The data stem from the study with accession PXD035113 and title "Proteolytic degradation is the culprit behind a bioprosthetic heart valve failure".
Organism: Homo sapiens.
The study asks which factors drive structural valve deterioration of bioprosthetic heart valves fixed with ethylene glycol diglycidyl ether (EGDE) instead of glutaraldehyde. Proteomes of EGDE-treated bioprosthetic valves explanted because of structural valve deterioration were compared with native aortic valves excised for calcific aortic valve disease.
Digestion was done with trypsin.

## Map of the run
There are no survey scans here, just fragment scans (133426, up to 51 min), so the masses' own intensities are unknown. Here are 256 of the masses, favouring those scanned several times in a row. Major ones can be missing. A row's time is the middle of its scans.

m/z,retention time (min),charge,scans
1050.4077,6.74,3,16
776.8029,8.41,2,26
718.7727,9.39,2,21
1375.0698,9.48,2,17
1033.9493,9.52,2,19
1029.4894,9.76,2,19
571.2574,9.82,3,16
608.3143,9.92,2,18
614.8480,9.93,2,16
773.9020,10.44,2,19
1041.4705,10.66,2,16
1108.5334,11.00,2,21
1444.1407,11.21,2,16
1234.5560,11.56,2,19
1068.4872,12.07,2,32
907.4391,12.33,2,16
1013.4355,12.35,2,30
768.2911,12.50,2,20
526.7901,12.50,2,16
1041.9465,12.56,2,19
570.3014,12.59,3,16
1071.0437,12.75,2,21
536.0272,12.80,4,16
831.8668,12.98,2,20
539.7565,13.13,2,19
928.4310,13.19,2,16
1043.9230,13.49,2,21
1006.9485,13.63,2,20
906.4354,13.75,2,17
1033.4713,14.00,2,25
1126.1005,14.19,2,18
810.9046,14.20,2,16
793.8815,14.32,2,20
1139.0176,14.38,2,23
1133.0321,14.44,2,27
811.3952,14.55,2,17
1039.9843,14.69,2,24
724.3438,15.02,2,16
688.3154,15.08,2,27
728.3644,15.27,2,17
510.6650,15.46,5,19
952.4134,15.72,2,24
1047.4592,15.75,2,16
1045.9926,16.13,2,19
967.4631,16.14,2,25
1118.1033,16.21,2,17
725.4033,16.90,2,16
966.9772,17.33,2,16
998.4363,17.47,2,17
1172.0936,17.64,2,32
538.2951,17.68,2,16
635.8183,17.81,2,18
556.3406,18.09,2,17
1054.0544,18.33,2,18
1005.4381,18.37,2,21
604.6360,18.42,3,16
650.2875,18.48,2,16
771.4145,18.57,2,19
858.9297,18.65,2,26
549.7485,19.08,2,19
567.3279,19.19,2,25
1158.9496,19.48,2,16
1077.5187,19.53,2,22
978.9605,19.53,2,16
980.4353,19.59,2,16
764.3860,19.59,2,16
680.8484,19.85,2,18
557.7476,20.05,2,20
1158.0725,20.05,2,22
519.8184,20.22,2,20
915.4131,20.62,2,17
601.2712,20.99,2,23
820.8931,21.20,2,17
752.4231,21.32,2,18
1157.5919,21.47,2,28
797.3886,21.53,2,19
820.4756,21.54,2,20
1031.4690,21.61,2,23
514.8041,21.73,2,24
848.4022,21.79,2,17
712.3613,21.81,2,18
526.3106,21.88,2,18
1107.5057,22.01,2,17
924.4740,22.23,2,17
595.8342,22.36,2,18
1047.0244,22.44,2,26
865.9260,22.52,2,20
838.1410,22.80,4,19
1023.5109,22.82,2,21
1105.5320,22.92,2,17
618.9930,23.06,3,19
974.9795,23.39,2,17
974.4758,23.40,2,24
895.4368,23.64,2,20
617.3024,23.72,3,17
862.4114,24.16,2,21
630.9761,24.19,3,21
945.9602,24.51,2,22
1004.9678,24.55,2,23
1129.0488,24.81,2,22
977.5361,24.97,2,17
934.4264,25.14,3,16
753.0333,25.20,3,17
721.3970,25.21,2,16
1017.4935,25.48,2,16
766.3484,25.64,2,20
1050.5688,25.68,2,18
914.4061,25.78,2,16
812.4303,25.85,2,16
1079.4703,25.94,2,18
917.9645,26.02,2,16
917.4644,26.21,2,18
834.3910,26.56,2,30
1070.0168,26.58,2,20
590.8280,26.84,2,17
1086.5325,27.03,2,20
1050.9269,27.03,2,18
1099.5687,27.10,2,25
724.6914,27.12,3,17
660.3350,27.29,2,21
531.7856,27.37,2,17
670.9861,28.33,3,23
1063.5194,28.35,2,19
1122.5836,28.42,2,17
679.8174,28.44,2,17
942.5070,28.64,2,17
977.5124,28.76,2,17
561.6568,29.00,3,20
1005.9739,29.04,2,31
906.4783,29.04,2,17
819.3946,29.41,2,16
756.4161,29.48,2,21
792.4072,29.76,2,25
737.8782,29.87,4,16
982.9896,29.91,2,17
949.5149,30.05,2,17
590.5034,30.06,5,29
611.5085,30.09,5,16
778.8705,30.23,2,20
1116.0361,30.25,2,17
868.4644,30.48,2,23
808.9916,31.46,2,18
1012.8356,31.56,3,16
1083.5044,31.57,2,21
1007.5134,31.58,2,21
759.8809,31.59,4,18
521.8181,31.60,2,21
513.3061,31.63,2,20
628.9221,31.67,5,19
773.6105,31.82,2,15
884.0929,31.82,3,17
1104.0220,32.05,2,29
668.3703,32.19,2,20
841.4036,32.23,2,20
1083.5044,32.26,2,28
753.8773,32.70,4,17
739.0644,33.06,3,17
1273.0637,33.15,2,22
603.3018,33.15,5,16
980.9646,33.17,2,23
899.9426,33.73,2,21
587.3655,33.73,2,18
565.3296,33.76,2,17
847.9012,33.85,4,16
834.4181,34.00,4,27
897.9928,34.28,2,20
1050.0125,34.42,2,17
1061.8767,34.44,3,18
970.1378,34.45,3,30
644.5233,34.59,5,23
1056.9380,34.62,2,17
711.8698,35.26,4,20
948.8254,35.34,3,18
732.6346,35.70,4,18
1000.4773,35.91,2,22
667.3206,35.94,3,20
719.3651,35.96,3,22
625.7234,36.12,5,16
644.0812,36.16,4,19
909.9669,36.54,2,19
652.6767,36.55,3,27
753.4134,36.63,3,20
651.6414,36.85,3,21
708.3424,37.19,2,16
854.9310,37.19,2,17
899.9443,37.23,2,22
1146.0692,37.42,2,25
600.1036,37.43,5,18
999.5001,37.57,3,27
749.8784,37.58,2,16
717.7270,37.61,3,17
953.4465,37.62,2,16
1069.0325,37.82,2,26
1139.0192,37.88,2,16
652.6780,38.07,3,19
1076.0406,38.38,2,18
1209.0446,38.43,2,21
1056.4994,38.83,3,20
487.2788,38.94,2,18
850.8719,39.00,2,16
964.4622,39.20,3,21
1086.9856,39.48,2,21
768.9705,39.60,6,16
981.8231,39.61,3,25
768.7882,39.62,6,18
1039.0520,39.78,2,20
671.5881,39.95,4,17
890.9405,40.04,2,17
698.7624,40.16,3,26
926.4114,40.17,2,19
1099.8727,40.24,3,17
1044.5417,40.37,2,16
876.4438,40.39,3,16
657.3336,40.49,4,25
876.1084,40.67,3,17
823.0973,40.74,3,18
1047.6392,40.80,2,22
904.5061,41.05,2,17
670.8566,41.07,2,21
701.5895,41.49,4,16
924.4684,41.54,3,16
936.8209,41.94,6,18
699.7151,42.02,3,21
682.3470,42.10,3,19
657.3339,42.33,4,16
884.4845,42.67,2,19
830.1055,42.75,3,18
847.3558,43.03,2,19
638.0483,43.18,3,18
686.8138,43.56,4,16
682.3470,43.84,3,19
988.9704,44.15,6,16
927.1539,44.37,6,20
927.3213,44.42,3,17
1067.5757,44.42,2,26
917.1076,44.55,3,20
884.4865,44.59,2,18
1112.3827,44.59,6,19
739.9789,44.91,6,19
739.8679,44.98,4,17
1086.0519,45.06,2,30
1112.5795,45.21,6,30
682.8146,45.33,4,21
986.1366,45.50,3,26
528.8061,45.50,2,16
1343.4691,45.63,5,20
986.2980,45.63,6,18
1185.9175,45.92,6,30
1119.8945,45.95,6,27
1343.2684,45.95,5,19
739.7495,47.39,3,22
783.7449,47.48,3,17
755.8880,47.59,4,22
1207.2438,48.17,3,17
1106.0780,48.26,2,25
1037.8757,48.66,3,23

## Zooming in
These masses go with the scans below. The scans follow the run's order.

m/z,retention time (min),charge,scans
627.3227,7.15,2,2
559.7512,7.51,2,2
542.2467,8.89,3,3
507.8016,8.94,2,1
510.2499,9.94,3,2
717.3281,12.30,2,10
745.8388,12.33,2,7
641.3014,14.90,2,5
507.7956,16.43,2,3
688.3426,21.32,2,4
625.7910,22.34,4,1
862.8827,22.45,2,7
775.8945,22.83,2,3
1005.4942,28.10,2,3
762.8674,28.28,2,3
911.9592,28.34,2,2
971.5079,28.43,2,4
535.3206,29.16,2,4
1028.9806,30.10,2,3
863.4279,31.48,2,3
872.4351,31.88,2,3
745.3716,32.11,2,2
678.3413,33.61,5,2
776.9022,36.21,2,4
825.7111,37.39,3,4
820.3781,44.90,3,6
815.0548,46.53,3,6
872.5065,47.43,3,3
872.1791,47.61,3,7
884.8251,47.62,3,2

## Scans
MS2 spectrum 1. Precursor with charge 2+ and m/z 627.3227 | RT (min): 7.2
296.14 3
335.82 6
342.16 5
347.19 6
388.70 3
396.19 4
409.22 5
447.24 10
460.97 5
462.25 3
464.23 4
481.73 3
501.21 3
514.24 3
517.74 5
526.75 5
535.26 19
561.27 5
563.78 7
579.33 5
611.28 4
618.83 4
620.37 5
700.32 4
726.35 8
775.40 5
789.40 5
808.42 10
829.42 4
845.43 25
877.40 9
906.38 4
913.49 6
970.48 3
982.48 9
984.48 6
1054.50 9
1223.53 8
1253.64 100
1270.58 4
Proposed sequence: ALSHAVNNYHK
Match probability: 99%
Also possible: none found
Labelled peaks: y_3+ (447.24) | y_4+ (561.27) | y_7+ (845.43) | y_8+ (982.48) | y_9++ (535.26) | b_4+ (409.22) | b_6+ (579.33) | b_7++ (347.19) | b_9+ (970.48) | y_9-NH3++ (526.75) | b_5-H2O+ (462.25) | b_8-H2O+ (789.40) | precursor+ (1253.64) | int(SHA) (296.14)

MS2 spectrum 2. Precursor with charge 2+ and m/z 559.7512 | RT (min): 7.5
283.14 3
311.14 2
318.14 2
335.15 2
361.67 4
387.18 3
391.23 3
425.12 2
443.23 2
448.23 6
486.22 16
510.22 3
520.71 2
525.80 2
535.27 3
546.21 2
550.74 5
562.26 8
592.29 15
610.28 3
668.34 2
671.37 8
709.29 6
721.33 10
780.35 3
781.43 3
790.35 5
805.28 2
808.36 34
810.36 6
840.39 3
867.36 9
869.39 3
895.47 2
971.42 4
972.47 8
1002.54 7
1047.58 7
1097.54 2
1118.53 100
Proposed sequence: FYSEKEC[Carbamidomethyl]R
Match probability: 99%
Also possible: none found
Labelled peaks: y_2+ (335.15) | y_4+ (592.29) | y_5+ (721.33) | y_6+ (808.36) | y_7+ (971.42) | y_7++ (486.22) | b_2+ (311.14) | y_6-H2O+ (790.35) | a_2+ (283.14) | precursor-H2O++ (550.74)

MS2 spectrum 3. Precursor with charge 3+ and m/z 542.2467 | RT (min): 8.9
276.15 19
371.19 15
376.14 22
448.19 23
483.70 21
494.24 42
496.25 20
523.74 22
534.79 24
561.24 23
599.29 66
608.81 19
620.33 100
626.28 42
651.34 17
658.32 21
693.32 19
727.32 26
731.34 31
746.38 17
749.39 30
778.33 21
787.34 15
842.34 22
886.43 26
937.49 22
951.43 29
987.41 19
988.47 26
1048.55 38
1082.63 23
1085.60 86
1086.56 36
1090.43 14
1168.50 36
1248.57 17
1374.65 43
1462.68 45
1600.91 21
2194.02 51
Proposed sequence: YSC[Carbamidomethyl]QVTHEGSTVEK
Match probability: 99%
Also possible: none found
Labelled peaks: y_2+ (276.15) | y_6+ (620.33) | y_8+ (886.43) | y_9++ (494.24) | y_10+ (1086.56) | y_12+ (1374.65) | y_13++ (731.34) | y_11-NH3++ (599.29) | b_8-H2O+ (987.41)

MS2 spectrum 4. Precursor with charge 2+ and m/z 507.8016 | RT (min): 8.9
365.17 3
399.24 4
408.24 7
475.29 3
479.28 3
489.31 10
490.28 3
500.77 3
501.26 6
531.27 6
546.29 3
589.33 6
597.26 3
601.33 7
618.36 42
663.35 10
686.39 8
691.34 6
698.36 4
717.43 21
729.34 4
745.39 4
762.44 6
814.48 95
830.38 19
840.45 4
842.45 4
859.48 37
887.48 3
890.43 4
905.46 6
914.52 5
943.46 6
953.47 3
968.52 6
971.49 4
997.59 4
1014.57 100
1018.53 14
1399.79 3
Proposed sequence: TVPVEVSRK
Match probability: 99%
Also possible: none found
Labelled peaks: y_4+ (489.31) | y_5+ (618.36) | y_6+ (717.43) | y_7+ (814.48) | y_5-NH3+ (601.33) | y_7-NH3++ (399.24)

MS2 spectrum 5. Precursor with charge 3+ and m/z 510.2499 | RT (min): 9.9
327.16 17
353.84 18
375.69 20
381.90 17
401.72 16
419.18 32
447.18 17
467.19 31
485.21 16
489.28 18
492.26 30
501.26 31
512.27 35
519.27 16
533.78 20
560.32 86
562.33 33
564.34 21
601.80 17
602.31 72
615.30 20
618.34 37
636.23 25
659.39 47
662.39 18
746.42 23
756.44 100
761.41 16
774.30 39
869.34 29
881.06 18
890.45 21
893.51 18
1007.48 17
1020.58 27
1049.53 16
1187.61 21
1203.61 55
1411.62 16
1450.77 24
Proposed sequence: YYHGDHPVANSLR
Match probability: 99%
Also possible: none found
Labelled peaks: y_4+ (489.28) | y_5+ (560.32) | y_6+ (659.39) | y_7+ (756.44) | y_8+ (893.51) | y_11++ (601.80) | b_5+ (636.23) | b_8++ (485.21) | int(HGDH) (447.18)

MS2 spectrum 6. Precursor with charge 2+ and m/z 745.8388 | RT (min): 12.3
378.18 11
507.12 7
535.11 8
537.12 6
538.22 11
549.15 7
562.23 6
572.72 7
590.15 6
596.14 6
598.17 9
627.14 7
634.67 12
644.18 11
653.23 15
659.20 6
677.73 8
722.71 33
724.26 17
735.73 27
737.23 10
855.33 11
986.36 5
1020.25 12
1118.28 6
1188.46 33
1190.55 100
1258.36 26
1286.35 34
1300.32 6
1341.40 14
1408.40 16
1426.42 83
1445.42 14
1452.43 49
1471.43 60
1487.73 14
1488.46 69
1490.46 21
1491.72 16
Proposed sequence: WNPEVDC[Carbamidomethyl]TEK[Carbamidomethyl]R
Match probability: 10%
Also possible: WNPEVDC[Carbamidomethyl]TE[Carbamidomethyl]KR 10%; WNPE[Carbamidomethyl]VDC[Carbamidomethyl]TEKR 5%; WNPEVD[Carbamidomethyl]C[Carbamidomethyl]TEKR 5%
Labelled peaks (top candidate): y_9+ (1190.55)

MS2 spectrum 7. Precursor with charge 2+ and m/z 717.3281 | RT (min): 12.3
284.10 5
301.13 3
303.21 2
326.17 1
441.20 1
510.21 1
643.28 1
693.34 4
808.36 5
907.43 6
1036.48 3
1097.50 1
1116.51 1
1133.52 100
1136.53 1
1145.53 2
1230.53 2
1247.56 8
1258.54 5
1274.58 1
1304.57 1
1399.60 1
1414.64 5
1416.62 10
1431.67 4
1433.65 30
Proposed sequence: WNPEVDC[Carbamidomethyl]TEKR
Match probability: 99%
Also possible: none found
Labelled peaks: y_2+ (303.21) | y_5+ (693.34) | y_6+ (808.36) | y_7+ (907.43) | y_8+ (1036.48) | y_9+ (1133.52) | y_10+ (1247.56) | b_2+ (301.13) | y_9-NH3+ (1116.51) | b_2-NH3+ (284.10) | precursor+ (1433.65) | int(PEV) (326.17)

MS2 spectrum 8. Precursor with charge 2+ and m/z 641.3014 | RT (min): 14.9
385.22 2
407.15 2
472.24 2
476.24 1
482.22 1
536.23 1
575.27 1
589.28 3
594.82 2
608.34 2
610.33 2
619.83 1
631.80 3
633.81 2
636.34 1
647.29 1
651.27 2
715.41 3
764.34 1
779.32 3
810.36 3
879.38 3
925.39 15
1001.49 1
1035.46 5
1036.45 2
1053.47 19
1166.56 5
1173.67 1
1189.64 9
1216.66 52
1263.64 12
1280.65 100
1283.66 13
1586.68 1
Proposed sequence: DLKDYEDQQK
Match probability: 99%
Also possible: none found
Labelled peaks: y_5+ (647.29) | y_6+ (810.36) | y_7+ (925.39) | y_8+ (1053.47) | y_9+ (1166.56) | b_4+ (472.24) | b_6+ (764.34) | b_7+ (879.38) | y_8-H2O+ (1035.46) | y_8-NH3+ (1036.45) | y_9-NH3++ (575.27) | int(KDYE) (536.23)

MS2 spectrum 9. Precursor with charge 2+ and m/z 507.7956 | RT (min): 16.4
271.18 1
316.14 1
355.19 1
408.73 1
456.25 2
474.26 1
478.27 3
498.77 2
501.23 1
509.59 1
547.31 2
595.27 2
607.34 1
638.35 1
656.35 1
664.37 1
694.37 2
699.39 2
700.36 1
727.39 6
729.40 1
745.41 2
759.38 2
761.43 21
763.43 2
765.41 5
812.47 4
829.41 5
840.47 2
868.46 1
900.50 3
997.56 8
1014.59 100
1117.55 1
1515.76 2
Proposed sequence: PRPAFSAIR
Match probability: 99%
Also possible: none found
Labelled peaks: y_6+ (664.37) | y_7+ (761.43) | b_6+ (656.35) | b_7+ (727.39) | b_8+ (840.47) | y_2-NH3+ (271.18) | y_8-NH3+ (900.50) | b_7-H2O++ (355.19) | a_7+ (699.39) | precursor+ (1014.59)

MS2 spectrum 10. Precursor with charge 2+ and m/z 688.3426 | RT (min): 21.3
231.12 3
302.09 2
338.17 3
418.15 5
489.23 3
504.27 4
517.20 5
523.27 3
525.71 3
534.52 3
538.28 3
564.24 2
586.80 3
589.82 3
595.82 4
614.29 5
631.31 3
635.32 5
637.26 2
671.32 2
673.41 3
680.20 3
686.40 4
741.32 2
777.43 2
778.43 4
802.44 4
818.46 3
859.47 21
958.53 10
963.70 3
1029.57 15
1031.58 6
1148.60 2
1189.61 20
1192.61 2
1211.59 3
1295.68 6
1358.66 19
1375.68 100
Proposed sequence: WC[Carbamidomethyl]AVGEQELRK
Match probability: 99%
Also possible: none found
Labelled peaks: y_5+ (673.41) | y_6+ (802.44) | y_7+ (859.47) | y_8+ (958.53) | y_9+ (1029.57) | y_10+ (1189.61) | b_3+ (418.15) | precursor+ (1375.68)

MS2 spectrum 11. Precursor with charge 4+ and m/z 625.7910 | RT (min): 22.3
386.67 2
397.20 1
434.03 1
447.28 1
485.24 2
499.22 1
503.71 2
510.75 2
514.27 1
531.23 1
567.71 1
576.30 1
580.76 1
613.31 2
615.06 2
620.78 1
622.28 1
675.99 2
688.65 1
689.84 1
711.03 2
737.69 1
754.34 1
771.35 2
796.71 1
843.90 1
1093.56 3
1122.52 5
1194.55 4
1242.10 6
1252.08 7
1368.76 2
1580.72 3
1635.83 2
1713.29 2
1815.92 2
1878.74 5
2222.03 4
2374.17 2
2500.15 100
Proposed sequence: unknown

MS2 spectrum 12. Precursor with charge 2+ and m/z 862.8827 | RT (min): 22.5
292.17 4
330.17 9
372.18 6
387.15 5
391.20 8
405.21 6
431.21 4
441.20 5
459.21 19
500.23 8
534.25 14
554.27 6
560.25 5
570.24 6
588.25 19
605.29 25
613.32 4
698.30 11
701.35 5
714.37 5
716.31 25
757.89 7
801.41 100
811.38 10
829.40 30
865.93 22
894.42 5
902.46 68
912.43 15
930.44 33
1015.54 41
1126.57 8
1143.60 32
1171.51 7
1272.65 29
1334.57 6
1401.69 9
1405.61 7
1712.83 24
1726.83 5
Proposed sequence: [Carbamidomethyl]-VYAYYNLEESC[Carbamidomethyl]TR
Match probability: 35%
Also possible: none found
Labelled peaks: y_9+ (1171.51) | y_10+ (1334.57) | y_11+ (1405.61) | b_3+ (391.20) | b_4+ (554.27) | a_2+ (292.17)

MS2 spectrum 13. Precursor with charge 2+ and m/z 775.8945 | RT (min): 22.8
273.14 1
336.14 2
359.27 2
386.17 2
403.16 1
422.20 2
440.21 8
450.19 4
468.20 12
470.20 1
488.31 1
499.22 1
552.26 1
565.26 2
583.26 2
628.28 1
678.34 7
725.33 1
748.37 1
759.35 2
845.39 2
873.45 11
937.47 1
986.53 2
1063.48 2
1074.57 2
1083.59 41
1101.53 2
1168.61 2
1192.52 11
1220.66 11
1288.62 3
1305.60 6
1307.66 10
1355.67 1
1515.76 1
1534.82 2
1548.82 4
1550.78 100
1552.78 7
Proposed sequence: GWSHPLPQC[Carbamidomethyl]EIVK
Match probability: 99%
Also possible: none found
Labelled peaks: y_3+ (359.27) | y_4+ (488.31) | y_7+ (873.45) | y_8+ (986.53) | y_9+ (1083.59) | y_10+ (1220.66) | b_4+ (468.20) | b_5+ (565.26) | b_6+ (678.34) | b_9+ (1063.48) | b_10+ (1192.52) | b_11+ (1305.60) | b_4-H2O+ (450.19) | a_4+ (440.21) | precursor+ (1550.78) | int(C[Carbamidomethyl]EI) (403.16) | int(PQC[Carbamidomethyl]EI) (628.28) | int(PLPQC[Carbamidomethyl]E) (725.33)

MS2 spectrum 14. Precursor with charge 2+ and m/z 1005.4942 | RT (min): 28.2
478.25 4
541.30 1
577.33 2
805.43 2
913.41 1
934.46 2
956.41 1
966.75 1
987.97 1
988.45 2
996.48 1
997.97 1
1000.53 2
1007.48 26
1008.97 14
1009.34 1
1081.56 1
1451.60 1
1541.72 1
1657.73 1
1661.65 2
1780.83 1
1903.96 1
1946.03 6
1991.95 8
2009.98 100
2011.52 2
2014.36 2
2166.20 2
Proposed sequence: LGIANAQM[Oxidation]DFQVEVTTEK
Match probability: 60%
Also possible: none found
Labelled peaks: y_4+ (478.25) | y_5+ (577.33) | y_7+ (805.43) | y_13+ (1541.72) | b_9-NH3+ (913.41) | precursor-H2O++ (996.48) | precursor+ (2009.98)

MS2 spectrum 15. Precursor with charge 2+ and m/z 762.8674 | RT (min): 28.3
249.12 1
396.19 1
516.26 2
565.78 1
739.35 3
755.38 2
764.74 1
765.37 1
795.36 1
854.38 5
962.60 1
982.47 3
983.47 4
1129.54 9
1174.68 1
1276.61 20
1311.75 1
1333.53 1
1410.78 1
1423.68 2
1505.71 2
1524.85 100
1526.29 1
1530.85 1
Proposed sequence: TFFFKDSQYWR
Match probability: 99%
Also possible: none found
Labelled peaks: y_5+ (739.35) | y_6+ (854.38) | y_7+ (982.47) | y_8+ (1129.54) | y_9+ (1276.61) | y_10+ (1423.68) | b_2+ (249.12) | b_3+ (396.19) | y_7+ isotope (983.47)

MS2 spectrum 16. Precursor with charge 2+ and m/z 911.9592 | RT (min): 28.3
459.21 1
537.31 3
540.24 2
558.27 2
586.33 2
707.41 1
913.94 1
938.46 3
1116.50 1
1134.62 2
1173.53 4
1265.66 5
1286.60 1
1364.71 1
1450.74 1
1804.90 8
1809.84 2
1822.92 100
Proposed sequence: HTGYVMAQIDGLYVGAK
Match probability: 90%
Also possible: none found
Labelled peaks: y_5+ (537.31) | y_7+ (707.41) | y_11+ (1134.62) | y_12+ (1265.66) | y_13+ (1364.71) | b_5+ (558.27) | b_10+ (1116.50) | b_11+ (1173.53) | b_12+ (1286.60) | precursor+ (1822.92)

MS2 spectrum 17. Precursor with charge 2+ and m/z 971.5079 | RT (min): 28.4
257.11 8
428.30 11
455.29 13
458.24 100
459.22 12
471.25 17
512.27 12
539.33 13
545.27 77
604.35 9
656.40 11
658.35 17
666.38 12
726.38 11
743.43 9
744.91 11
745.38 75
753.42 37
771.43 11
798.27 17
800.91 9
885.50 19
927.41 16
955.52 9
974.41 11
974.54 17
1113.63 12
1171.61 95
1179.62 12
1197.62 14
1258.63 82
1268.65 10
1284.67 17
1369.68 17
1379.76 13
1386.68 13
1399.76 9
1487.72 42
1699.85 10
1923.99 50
Proposed sequence: EIVMTQSPPTLSLSPGER
Match probability: 90%
Also possible: none found
Labelled peaks: y_4+ (458.24) | y_5+ (545.27) | y_6+ (658.35) | y_7+ (745.38) | y_15++ (800.91) | y_16+ (1699.85) | b_11+ (1197.62) | b_12+ (1284.67) | y_9-H2O++ (471.25) | y_14-H2O++ (726.38) | b_11-H2O+ (1179.62)

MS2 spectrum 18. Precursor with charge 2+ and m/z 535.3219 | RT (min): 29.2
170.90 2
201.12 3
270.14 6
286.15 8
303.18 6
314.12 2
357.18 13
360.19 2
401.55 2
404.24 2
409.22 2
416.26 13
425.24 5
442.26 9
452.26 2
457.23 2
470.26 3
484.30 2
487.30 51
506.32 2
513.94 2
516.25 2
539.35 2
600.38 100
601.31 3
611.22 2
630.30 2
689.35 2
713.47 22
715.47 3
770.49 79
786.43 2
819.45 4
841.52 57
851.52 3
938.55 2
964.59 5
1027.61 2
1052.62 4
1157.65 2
Proposed sequence: DLAGIIAIQR
Match probability: 99%
Also possible: none found
Labelled peaks: y_2+ (303.18) | y_3+ (416.26) | y_4+ (487.30) | y_5+ (600.38) | y_6+ (713.47) | y_7+ (770.49) | y_8+ (841.52) | b_4+ (357.18) | b_5+ (470.26) | y_2-NH3+ (286.15) | b_5-H2O+ (452.26) | a_2+ (201.12)

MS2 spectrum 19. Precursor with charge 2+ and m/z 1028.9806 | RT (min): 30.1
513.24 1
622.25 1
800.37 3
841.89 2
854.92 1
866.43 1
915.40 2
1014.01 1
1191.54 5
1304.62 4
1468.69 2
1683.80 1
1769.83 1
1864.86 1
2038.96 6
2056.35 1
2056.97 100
Proposed sequence: SSLSQSYLYIDWTDNHK
Match probability: 90%
Also possible: none found
Labelled peaks: y_4+ (513.24) | y_6+ (800.37) | y_7+ (915.40) | y_9+ (1191.54) | y_10+ (1304.62) | y_13++ (841.89) | y_14+ (1769.83) | b_8+ (866.43) | y_15-H2O+ (1864.86) | precursor+ (2056.97)

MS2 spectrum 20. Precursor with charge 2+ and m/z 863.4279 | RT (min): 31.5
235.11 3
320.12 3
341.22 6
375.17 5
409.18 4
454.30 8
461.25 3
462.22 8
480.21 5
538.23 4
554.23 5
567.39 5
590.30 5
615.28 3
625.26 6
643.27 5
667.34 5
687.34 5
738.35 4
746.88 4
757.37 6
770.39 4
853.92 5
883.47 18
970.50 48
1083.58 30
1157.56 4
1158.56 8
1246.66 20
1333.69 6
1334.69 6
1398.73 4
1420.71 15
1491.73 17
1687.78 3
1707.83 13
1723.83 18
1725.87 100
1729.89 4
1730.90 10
Proposed sequence: YAASSYLSLT[Dehydrated]PEQWK
Match probability: 90%
Also possible: none found
Labelled peaks: y_3+ (461.25) | y_4+ (590.30) | y_5+ (687.34) | y_6+ (770.39) | y_7+ (883.47) | y_8+ (970.50) | y_9+ (1083.58) | y_10+ (1246.66) | y_11+ (1333.69) | y_11++ (667.34) | y_12+ (1420.71) | y_13+ (1491.73) | b_2+ (235.11) | b_5+ (480.21) | b_6+ (643.27) | b_4-H2O+ (375.17) | b_6-H2O+ (625.26) | b_7-H2O+ (738.35) | a_6+ (615.28) | y_11+ isotope (1334.69)

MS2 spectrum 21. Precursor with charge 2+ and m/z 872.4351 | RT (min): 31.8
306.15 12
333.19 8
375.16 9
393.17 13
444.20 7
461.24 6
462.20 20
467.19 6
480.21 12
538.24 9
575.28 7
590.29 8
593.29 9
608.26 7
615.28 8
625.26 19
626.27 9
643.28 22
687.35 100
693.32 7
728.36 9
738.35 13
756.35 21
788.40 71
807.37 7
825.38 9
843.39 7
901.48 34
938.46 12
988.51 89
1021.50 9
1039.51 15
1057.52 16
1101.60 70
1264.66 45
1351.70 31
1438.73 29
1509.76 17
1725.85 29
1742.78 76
Relative to scan 20, this peptide measures about 18.01 Da heavier. Recurring here: scan 20's b_5+, b_6+, y_3+, y_4+ and y_5+. Moved by the same mass: scan 20's y_6+ to 788.40, y_7+ to 901.48, y_8+ to 988.51, y_9+ to 1101.60, y_10+ to 1264.66.
Proposed sequence: YAASSYLSLTPEQWK
Match probability: 99%
Also possible: none found
Labelled peaks: y_2+ (333.19) | y_3+ (461.24) | y_4+ (590.29) | y_5+ (687.35) | y_6+ (788.40) | y_7+ (901.48) | y_8+ (988.51) | y_9+ (1101.60) | y_10+ (1264.66) | y_11+ (1351.70) | y_12+ (1438.73) | y_13+ (1509.76) | b_3+ (306.15) | b_4+ (393.17) | b_5+ (480.21) | b_6+ (643.28) | b_7+ (756.35) | b_8+ (843.39) | b_10+ (1057.52) | b_4-H2O+ (375.16) | b_5-H2O+ (462.20) | b_6-H2O+ (625.26) | b_7-H2O+ (738.35) | b_8-H2O+ (825.38) | b_9-H2O+ (938.46) | b_10-H2O+ (1039.51) | a_6+ (615.28) | a_7+ (728.36)

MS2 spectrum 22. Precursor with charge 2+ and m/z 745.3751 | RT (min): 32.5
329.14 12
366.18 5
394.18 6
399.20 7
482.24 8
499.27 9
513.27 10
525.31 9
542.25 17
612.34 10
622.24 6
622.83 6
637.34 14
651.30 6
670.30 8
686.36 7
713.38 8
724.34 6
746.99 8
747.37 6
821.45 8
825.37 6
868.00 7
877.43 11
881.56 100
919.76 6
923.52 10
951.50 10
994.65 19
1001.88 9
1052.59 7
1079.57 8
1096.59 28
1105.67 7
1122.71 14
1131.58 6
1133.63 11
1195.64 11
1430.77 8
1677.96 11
Proposed sequence: FM[Oxidation]VFQALAQYQK
Match probability: 60%
Also possible: none found
Labelled peaks: y_5+ (637.34) | y_7+ (821.45) | y_9+ (1096.59) | y_10+ (1195.64) | b_3+ (394.18) | y_9-NH3+ (1079.57) | b_5-H2O+ (651.30) | a_3+ (366.18) | precursor-CH4SO++ (713.38)

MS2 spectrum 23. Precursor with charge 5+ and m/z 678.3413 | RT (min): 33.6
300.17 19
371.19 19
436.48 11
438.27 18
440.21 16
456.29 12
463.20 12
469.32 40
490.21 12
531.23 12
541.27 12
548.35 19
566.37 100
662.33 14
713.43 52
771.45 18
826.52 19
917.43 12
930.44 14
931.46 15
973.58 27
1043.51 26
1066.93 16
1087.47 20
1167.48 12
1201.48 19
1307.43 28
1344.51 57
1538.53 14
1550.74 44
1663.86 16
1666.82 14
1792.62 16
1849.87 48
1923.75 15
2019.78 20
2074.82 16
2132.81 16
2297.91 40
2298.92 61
Proposed sequence: VESKYGPPC[Carbamidomethyl]PSC[Carbamidomethyl]PAPEFLGGPSVFLFPPKPK at M+1
Match probability: 60%
Also possible: none found
Labelled peaks: y_4+ (469.32) | y_5+ (566.37) | y_6+ (713.43) | y_7+ (826.52) | y_8+ (973.58)

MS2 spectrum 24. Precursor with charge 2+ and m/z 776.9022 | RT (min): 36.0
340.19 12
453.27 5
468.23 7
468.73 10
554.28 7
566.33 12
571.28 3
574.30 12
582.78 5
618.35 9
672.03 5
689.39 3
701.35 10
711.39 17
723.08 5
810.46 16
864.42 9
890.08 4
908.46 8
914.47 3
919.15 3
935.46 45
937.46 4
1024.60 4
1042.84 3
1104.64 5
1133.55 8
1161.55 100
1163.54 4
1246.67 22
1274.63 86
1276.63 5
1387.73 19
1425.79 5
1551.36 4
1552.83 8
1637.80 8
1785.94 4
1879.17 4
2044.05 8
Proposed sequence: RHPYFYAPELLF
Match probability: 99%
Also possible: none found
Labelled peaks: y_5+ (618.35) | y_6+ (689.39) | b_4+ (554.28) | b_5+ (701.35) | b_6+ (864.42) | b_7+ (935.46) | b_7++ (468.23) | b_9+ (1161.55) | b_10+ (1274.63) | b_11+ (1387.73) | a_9+ (1133.55) | int(PEL) (340.19)

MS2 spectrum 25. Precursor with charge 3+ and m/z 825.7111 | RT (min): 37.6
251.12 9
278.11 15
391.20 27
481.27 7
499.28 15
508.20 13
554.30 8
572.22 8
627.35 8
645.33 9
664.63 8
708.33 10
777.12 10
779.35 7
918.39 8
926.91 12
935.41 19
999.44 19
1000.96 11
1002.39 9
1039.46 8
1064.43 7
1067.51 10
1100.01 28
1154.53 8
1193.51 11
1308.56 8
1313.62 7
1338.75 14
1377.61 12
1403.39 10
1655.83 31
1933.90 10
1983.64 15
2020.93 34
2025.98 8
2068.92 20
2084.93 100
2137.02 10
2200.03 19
Proposed sequence: NYISQYSEIAIQM[Oxidation]MMHM[Oxidation]QPK
Match probability: 35%
Also possible: NYISQYSEIAIQM[Oxidation]MM[Oxidation]HMQPK 25%; NYISQYSEIAIQM[Oxidation]M[Oxidation]MHMQPK 25%
Labelled peaks (top candidate): y_7+ (918.39) | y_9+ (1193.51) | y_11+ (1377.61) | y_15++ (935.41) | y_16++ (999.44) | y_17+ (2084.93) | b_2+ (278.11) | b_3+ (391.20) | y_15-NH3++ (926.91) | y_17-CH4SO+ (2020.93)

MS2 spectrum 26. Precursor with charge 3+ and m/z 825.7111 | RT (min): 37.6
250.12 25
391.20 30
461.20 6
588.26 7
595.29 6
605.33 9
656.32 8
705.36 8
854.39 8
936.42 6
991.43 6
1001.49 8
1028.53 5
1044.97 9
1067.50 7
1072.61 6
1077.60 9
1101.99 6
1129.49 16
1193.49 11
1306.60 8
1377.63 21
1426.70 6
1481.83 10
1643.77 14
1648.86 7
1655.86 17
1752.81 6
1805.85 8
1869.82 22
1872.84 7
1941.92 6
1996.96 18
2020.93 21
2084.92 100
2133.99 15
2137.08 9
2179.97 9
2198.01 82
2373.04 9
Proposed sequence: NYISQYSEIAIQM[Oxidation]MMHM[Oxidation]QPK
Match probability: 30%
Also possible: NYISQYSEIAIQMM[Oxidation]MHM[Oxidation]QPK 30%; NYISQYSEIAIQMMM[Oxidation]HM[Oxidation]QPK 20%
Labelled peaks (top candidate): y_5+ (656.32) | y_9+ (1193.49) | y_10+ (1306.60) | y_11+ (1377.63) | y_15+ (1869.82) | y_17+ (2084.92) | y_18+ (2198.01) | b_3+ (391.20) | y_12-CH4SO+ (1426.70) | y_15-CH4SO+ (1805.85) | y_17-CH4SO+ (2020.93) | y_18-H2O+ (2179.97) | b_4-NH3+ (461.20) | a_2+ (250.12)

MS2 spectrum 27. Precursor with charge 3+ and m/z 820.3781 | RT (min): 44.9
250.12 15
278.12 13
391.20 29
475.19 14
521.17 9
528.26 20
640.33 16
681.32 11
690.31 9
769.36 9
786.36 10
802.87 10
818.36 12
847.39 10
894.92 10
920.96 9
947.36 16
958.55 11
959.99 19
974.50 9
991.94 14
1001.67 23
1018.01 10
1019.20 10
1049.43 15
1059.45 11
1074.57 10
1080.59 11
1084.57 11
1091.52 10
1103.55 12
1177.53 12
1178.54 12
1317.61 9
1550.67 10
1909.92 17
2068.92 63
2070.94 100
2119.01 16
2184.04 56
Proposed sequence: NYISQYSEIAIQM[Oxidation]MMHMQPK
Match probability: 35%
Also possible: NYISQYSEIAIQMMM[Oxidation]HMQPK 30%; NYISQYSEIAIQMM[Oxidation]MHMQPK 25%
Labelled peaks (top candidate): y_5+ (640.33) | y_8+ (1049.43) | y_11++ (681.32) | y_17+ (2068.92) | y_18++ (1091.52) | b_2+ (278.12) | b_3+ (391.20) | b_6+ (769.36) | a_2+ (250.12)

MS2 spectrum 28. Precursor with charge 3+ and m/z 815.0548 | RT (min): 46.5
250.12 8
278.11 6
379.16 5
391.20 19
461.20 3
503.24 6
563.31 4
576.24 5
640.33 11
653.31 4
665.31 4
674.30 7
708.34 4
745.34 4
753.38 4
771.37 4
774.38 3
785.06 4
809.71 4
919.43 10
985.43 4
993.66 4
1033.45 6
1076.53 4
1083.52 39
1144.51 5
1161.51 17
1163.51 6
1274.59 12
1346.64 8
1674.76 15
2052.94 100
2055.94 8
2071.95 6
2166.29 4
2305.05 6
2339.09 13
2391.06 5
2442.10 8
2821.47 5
Proposed sequence: NYISQYSEIAIQMMMHMQPK
Match probability: 90%
Also possible: none found
Labelled peaks: y_5+ (640.33) | y_6+ (771.37) | y_8+ (1033.45) | y_9+ (1161.51) | y_10+ (1274.59) | y_15++ (919.43) | y_17+ (2052.94) | y_18++ (1083.52) | b_2+ (278.11) | b_3+ (391.20) | b_8+ (985.43) | b_4-NH3+ (461.20) | a_2+ (250.12) | int(SQY) (379.16)

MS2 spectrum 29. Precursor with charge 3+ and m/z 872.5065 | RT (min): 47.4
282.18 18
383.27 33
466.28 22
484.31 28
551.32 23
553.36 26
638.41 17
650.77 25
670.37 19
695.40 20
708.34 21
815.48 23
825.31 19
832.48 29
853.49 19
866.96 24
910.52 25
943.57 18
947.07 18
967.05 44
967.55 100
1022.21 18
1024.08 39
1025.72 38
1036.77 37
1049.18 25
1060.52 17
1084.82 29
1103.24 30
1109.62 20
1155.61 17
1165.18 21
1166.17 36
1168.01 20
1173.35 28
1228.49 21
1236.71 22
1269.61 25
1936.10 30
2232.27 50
Proposed sequence: GLLVGEILSAVLSQEGINILTHLPK at M+1
Match probability: 55%
Also possible: none found
Labelled peaks: y_17++ (910.52) | y_18++ (967.05) | y_21+ (2232.27) | y_22++ (1166.17) | y_23+++ (815.48) | b_4+ (383.27) | b_6-H2O+ (551.32) | y_18++ isotope (967.55)

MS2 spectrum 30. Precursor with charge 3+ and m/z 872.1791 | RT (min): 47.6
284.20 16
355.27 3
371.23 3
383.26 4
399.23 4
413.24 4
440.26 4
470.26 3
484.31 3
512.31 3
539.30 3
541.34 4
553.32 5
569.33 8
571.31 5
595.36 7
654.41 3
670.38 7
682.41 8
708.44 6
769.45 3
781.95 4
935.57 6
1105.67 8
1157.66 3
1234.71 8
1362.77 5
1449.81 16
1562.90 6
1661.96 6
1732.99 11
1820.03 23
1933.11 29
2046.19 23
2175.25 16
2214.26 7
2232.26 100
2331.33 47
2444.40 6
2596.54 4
Proposed sequence: GLLVGEILSAVLSQEGINILTHLPK
Match probability: 99%
Also possible: none found
Labelled peaks: y_5+ (595.36) | y_6+ (708.44) | y_8+ (935.57) | y_10+ (1105.67) | y_11+ (1234.71) | y_12+ (1362.77) | y_13+ (1449.81) | y_14+ (1562.90) | y_14++ (781.95) | y_15+ (1661.96) | y_16+ (1732.99) | y_17+ (1820.03) | y_18+ (1933.11) | y_19+ (2046.19) | y_20+ (2175.25) | y_21+ (2232.26) | y_22+ (2331.33) | y_23+ (2444.40) | b_3+ (284.20) | b_4+ (383.26) | b_6+ (569.33) | b_7+ (682.41) | y_21-H2O+ (2214.26) | y_22-NH3++ (1157.66) | a_4+ (355.27) | a_6+ (541.34) | a_7+ (654.41) | int(LSAV) (371.23) | int(LVGE) (399.23) | int(GEIL) (413.24)

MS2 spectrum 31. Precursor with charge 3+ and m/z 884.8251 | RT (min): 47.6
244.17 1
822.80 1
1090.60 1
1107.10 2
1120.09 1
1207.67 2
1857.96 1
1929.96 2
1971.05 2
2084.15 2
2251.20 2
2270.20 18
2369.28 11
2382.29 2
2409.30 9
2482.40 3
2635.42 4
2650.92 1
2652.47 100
Proposed sequence: GLLVGEILSAVLSQEGINILTHLPK plus a calcium ion in place of two protons (+37.947 Da), site not determined
Match probability: 40%
Also possible: none found
Labelled peaks: y_2+ (244.17) | y_17+ (1857.96) | y_18+ (1971.05) | y_19+ (2084.15) | y_20++ (1107.10) | y_21+ (2270.20) | y_22+ (2369.28) | y_23+ (2482.40) | b_23+ (2409.30) | precursor+ (2652.47)

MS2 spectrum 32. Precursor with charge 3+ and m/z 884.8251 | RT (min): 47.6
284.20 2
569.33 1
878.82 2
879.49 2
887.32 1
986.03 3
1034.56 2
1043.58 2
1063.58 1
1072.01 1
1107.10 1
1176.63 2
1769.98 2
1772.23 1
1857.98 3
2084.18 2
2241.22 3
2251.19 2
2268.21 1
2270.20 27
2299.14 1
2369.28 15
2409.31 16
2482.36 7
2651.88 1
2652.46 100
Proposed sequence: GLLVGEILSAVLSQEGINILTHLPK with a calcium ion in place of two protons (+37.947 Da); the site is not settled
Match probability: 40%
Also possible: none found
Labelled peaks: y_17+ (1857.98) | y_18++ (986.03) | y_19+ (2084.18) | y_20++ (1107.10) | y_21+ (2270.20) | y_22+ (2369.28) | y_23+ (2482.36) | b_3+ (284.20) | b_6+ (569.33) | b_23+ (2409.31) | y_22-NH3++ (1176.63) | precursor-H2O+++ (878.82) | precursor+ (2652.46)

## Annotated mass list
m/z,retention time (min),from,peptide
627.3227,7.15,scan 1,ALSHAVNNYHK
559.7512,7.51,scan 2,FYSEKEC[Carbamidomethyl]R
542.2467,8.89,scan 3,YSC[Carbamidomethyl]QVTHEGSTVEK
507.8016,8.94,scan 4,TVPVEVSRK
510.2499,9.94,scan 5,YYHGDHPVANSLR
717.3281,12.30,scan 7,WNPEVDC[Carbamidomethyl]TEKR
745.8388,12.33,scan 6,WNPEVDC[Carbamidomethyl]TEK[Carbamidomethyl]R (only a guess)
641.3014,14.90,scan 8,DLKDYEDQQK
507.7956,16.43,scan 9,PRPAFSAIR
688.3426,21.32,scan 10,WC[Carbamidomethyl]AVGEQELRK
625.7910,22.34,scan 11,unknown
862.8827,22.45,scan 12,[Carbamidomethyl]-VYAYYNLEESC[Carbamidomethyl]TR (only a guess)
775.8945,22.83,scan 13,GWSHPLPQC[Carbamidomethyl]EIVK
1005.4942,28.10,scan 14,LGIANAQM[Oxidation]DFQVEVTTEK (uncertain)
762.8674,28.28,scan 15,TFFFKDSQYWR
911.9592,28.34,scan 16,HTGYVMAQIDGLYVGAK
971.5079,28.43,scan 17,EIVMTQSPPTLSLSPGER
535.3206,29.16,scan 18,DLAGIIAIQR
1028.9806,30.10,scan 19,SSLSQSYLYIDWTDNHK
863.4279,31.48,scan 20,YAASSYLSLT[Dehydrated]PEQWK
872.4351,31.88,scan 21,YAASSYLSLTPEQWK
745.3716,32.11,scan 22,FM[Oxidation]VFQALAQYQK (uncertain)
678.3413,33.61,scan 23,VESKYGPPC[Carbamidomethyl]PSC[Carbamidomethyl]PAPEFLGGPSVFLFPPKPK at M+1 (uncertain)
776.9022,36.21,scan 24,RHPYFYAPELLF
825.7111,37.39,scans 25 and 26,NYISQYSEIAIQM[Oxidation]MMHM[Oxidation]QPK (site uncertain)
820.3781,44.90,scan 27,NYISQYSEIAIQM[Oxidation]MMHMQPK (site uncertain)
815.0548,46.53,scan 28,NYISQYSEIAIQMMMHMQPK
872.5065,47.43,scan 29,GLLVGEILSAVLSQEGINILTHLPK at M+1 (uncertain)
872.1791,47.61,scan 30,GLLVGEILSAVLSQEGINILTHLPK
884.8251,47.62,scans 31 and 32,GLLVGEILSAVLSQEGINILTHLPK + a calcium ion in place of two protons (+37.947 Da) (site open) (only a guess)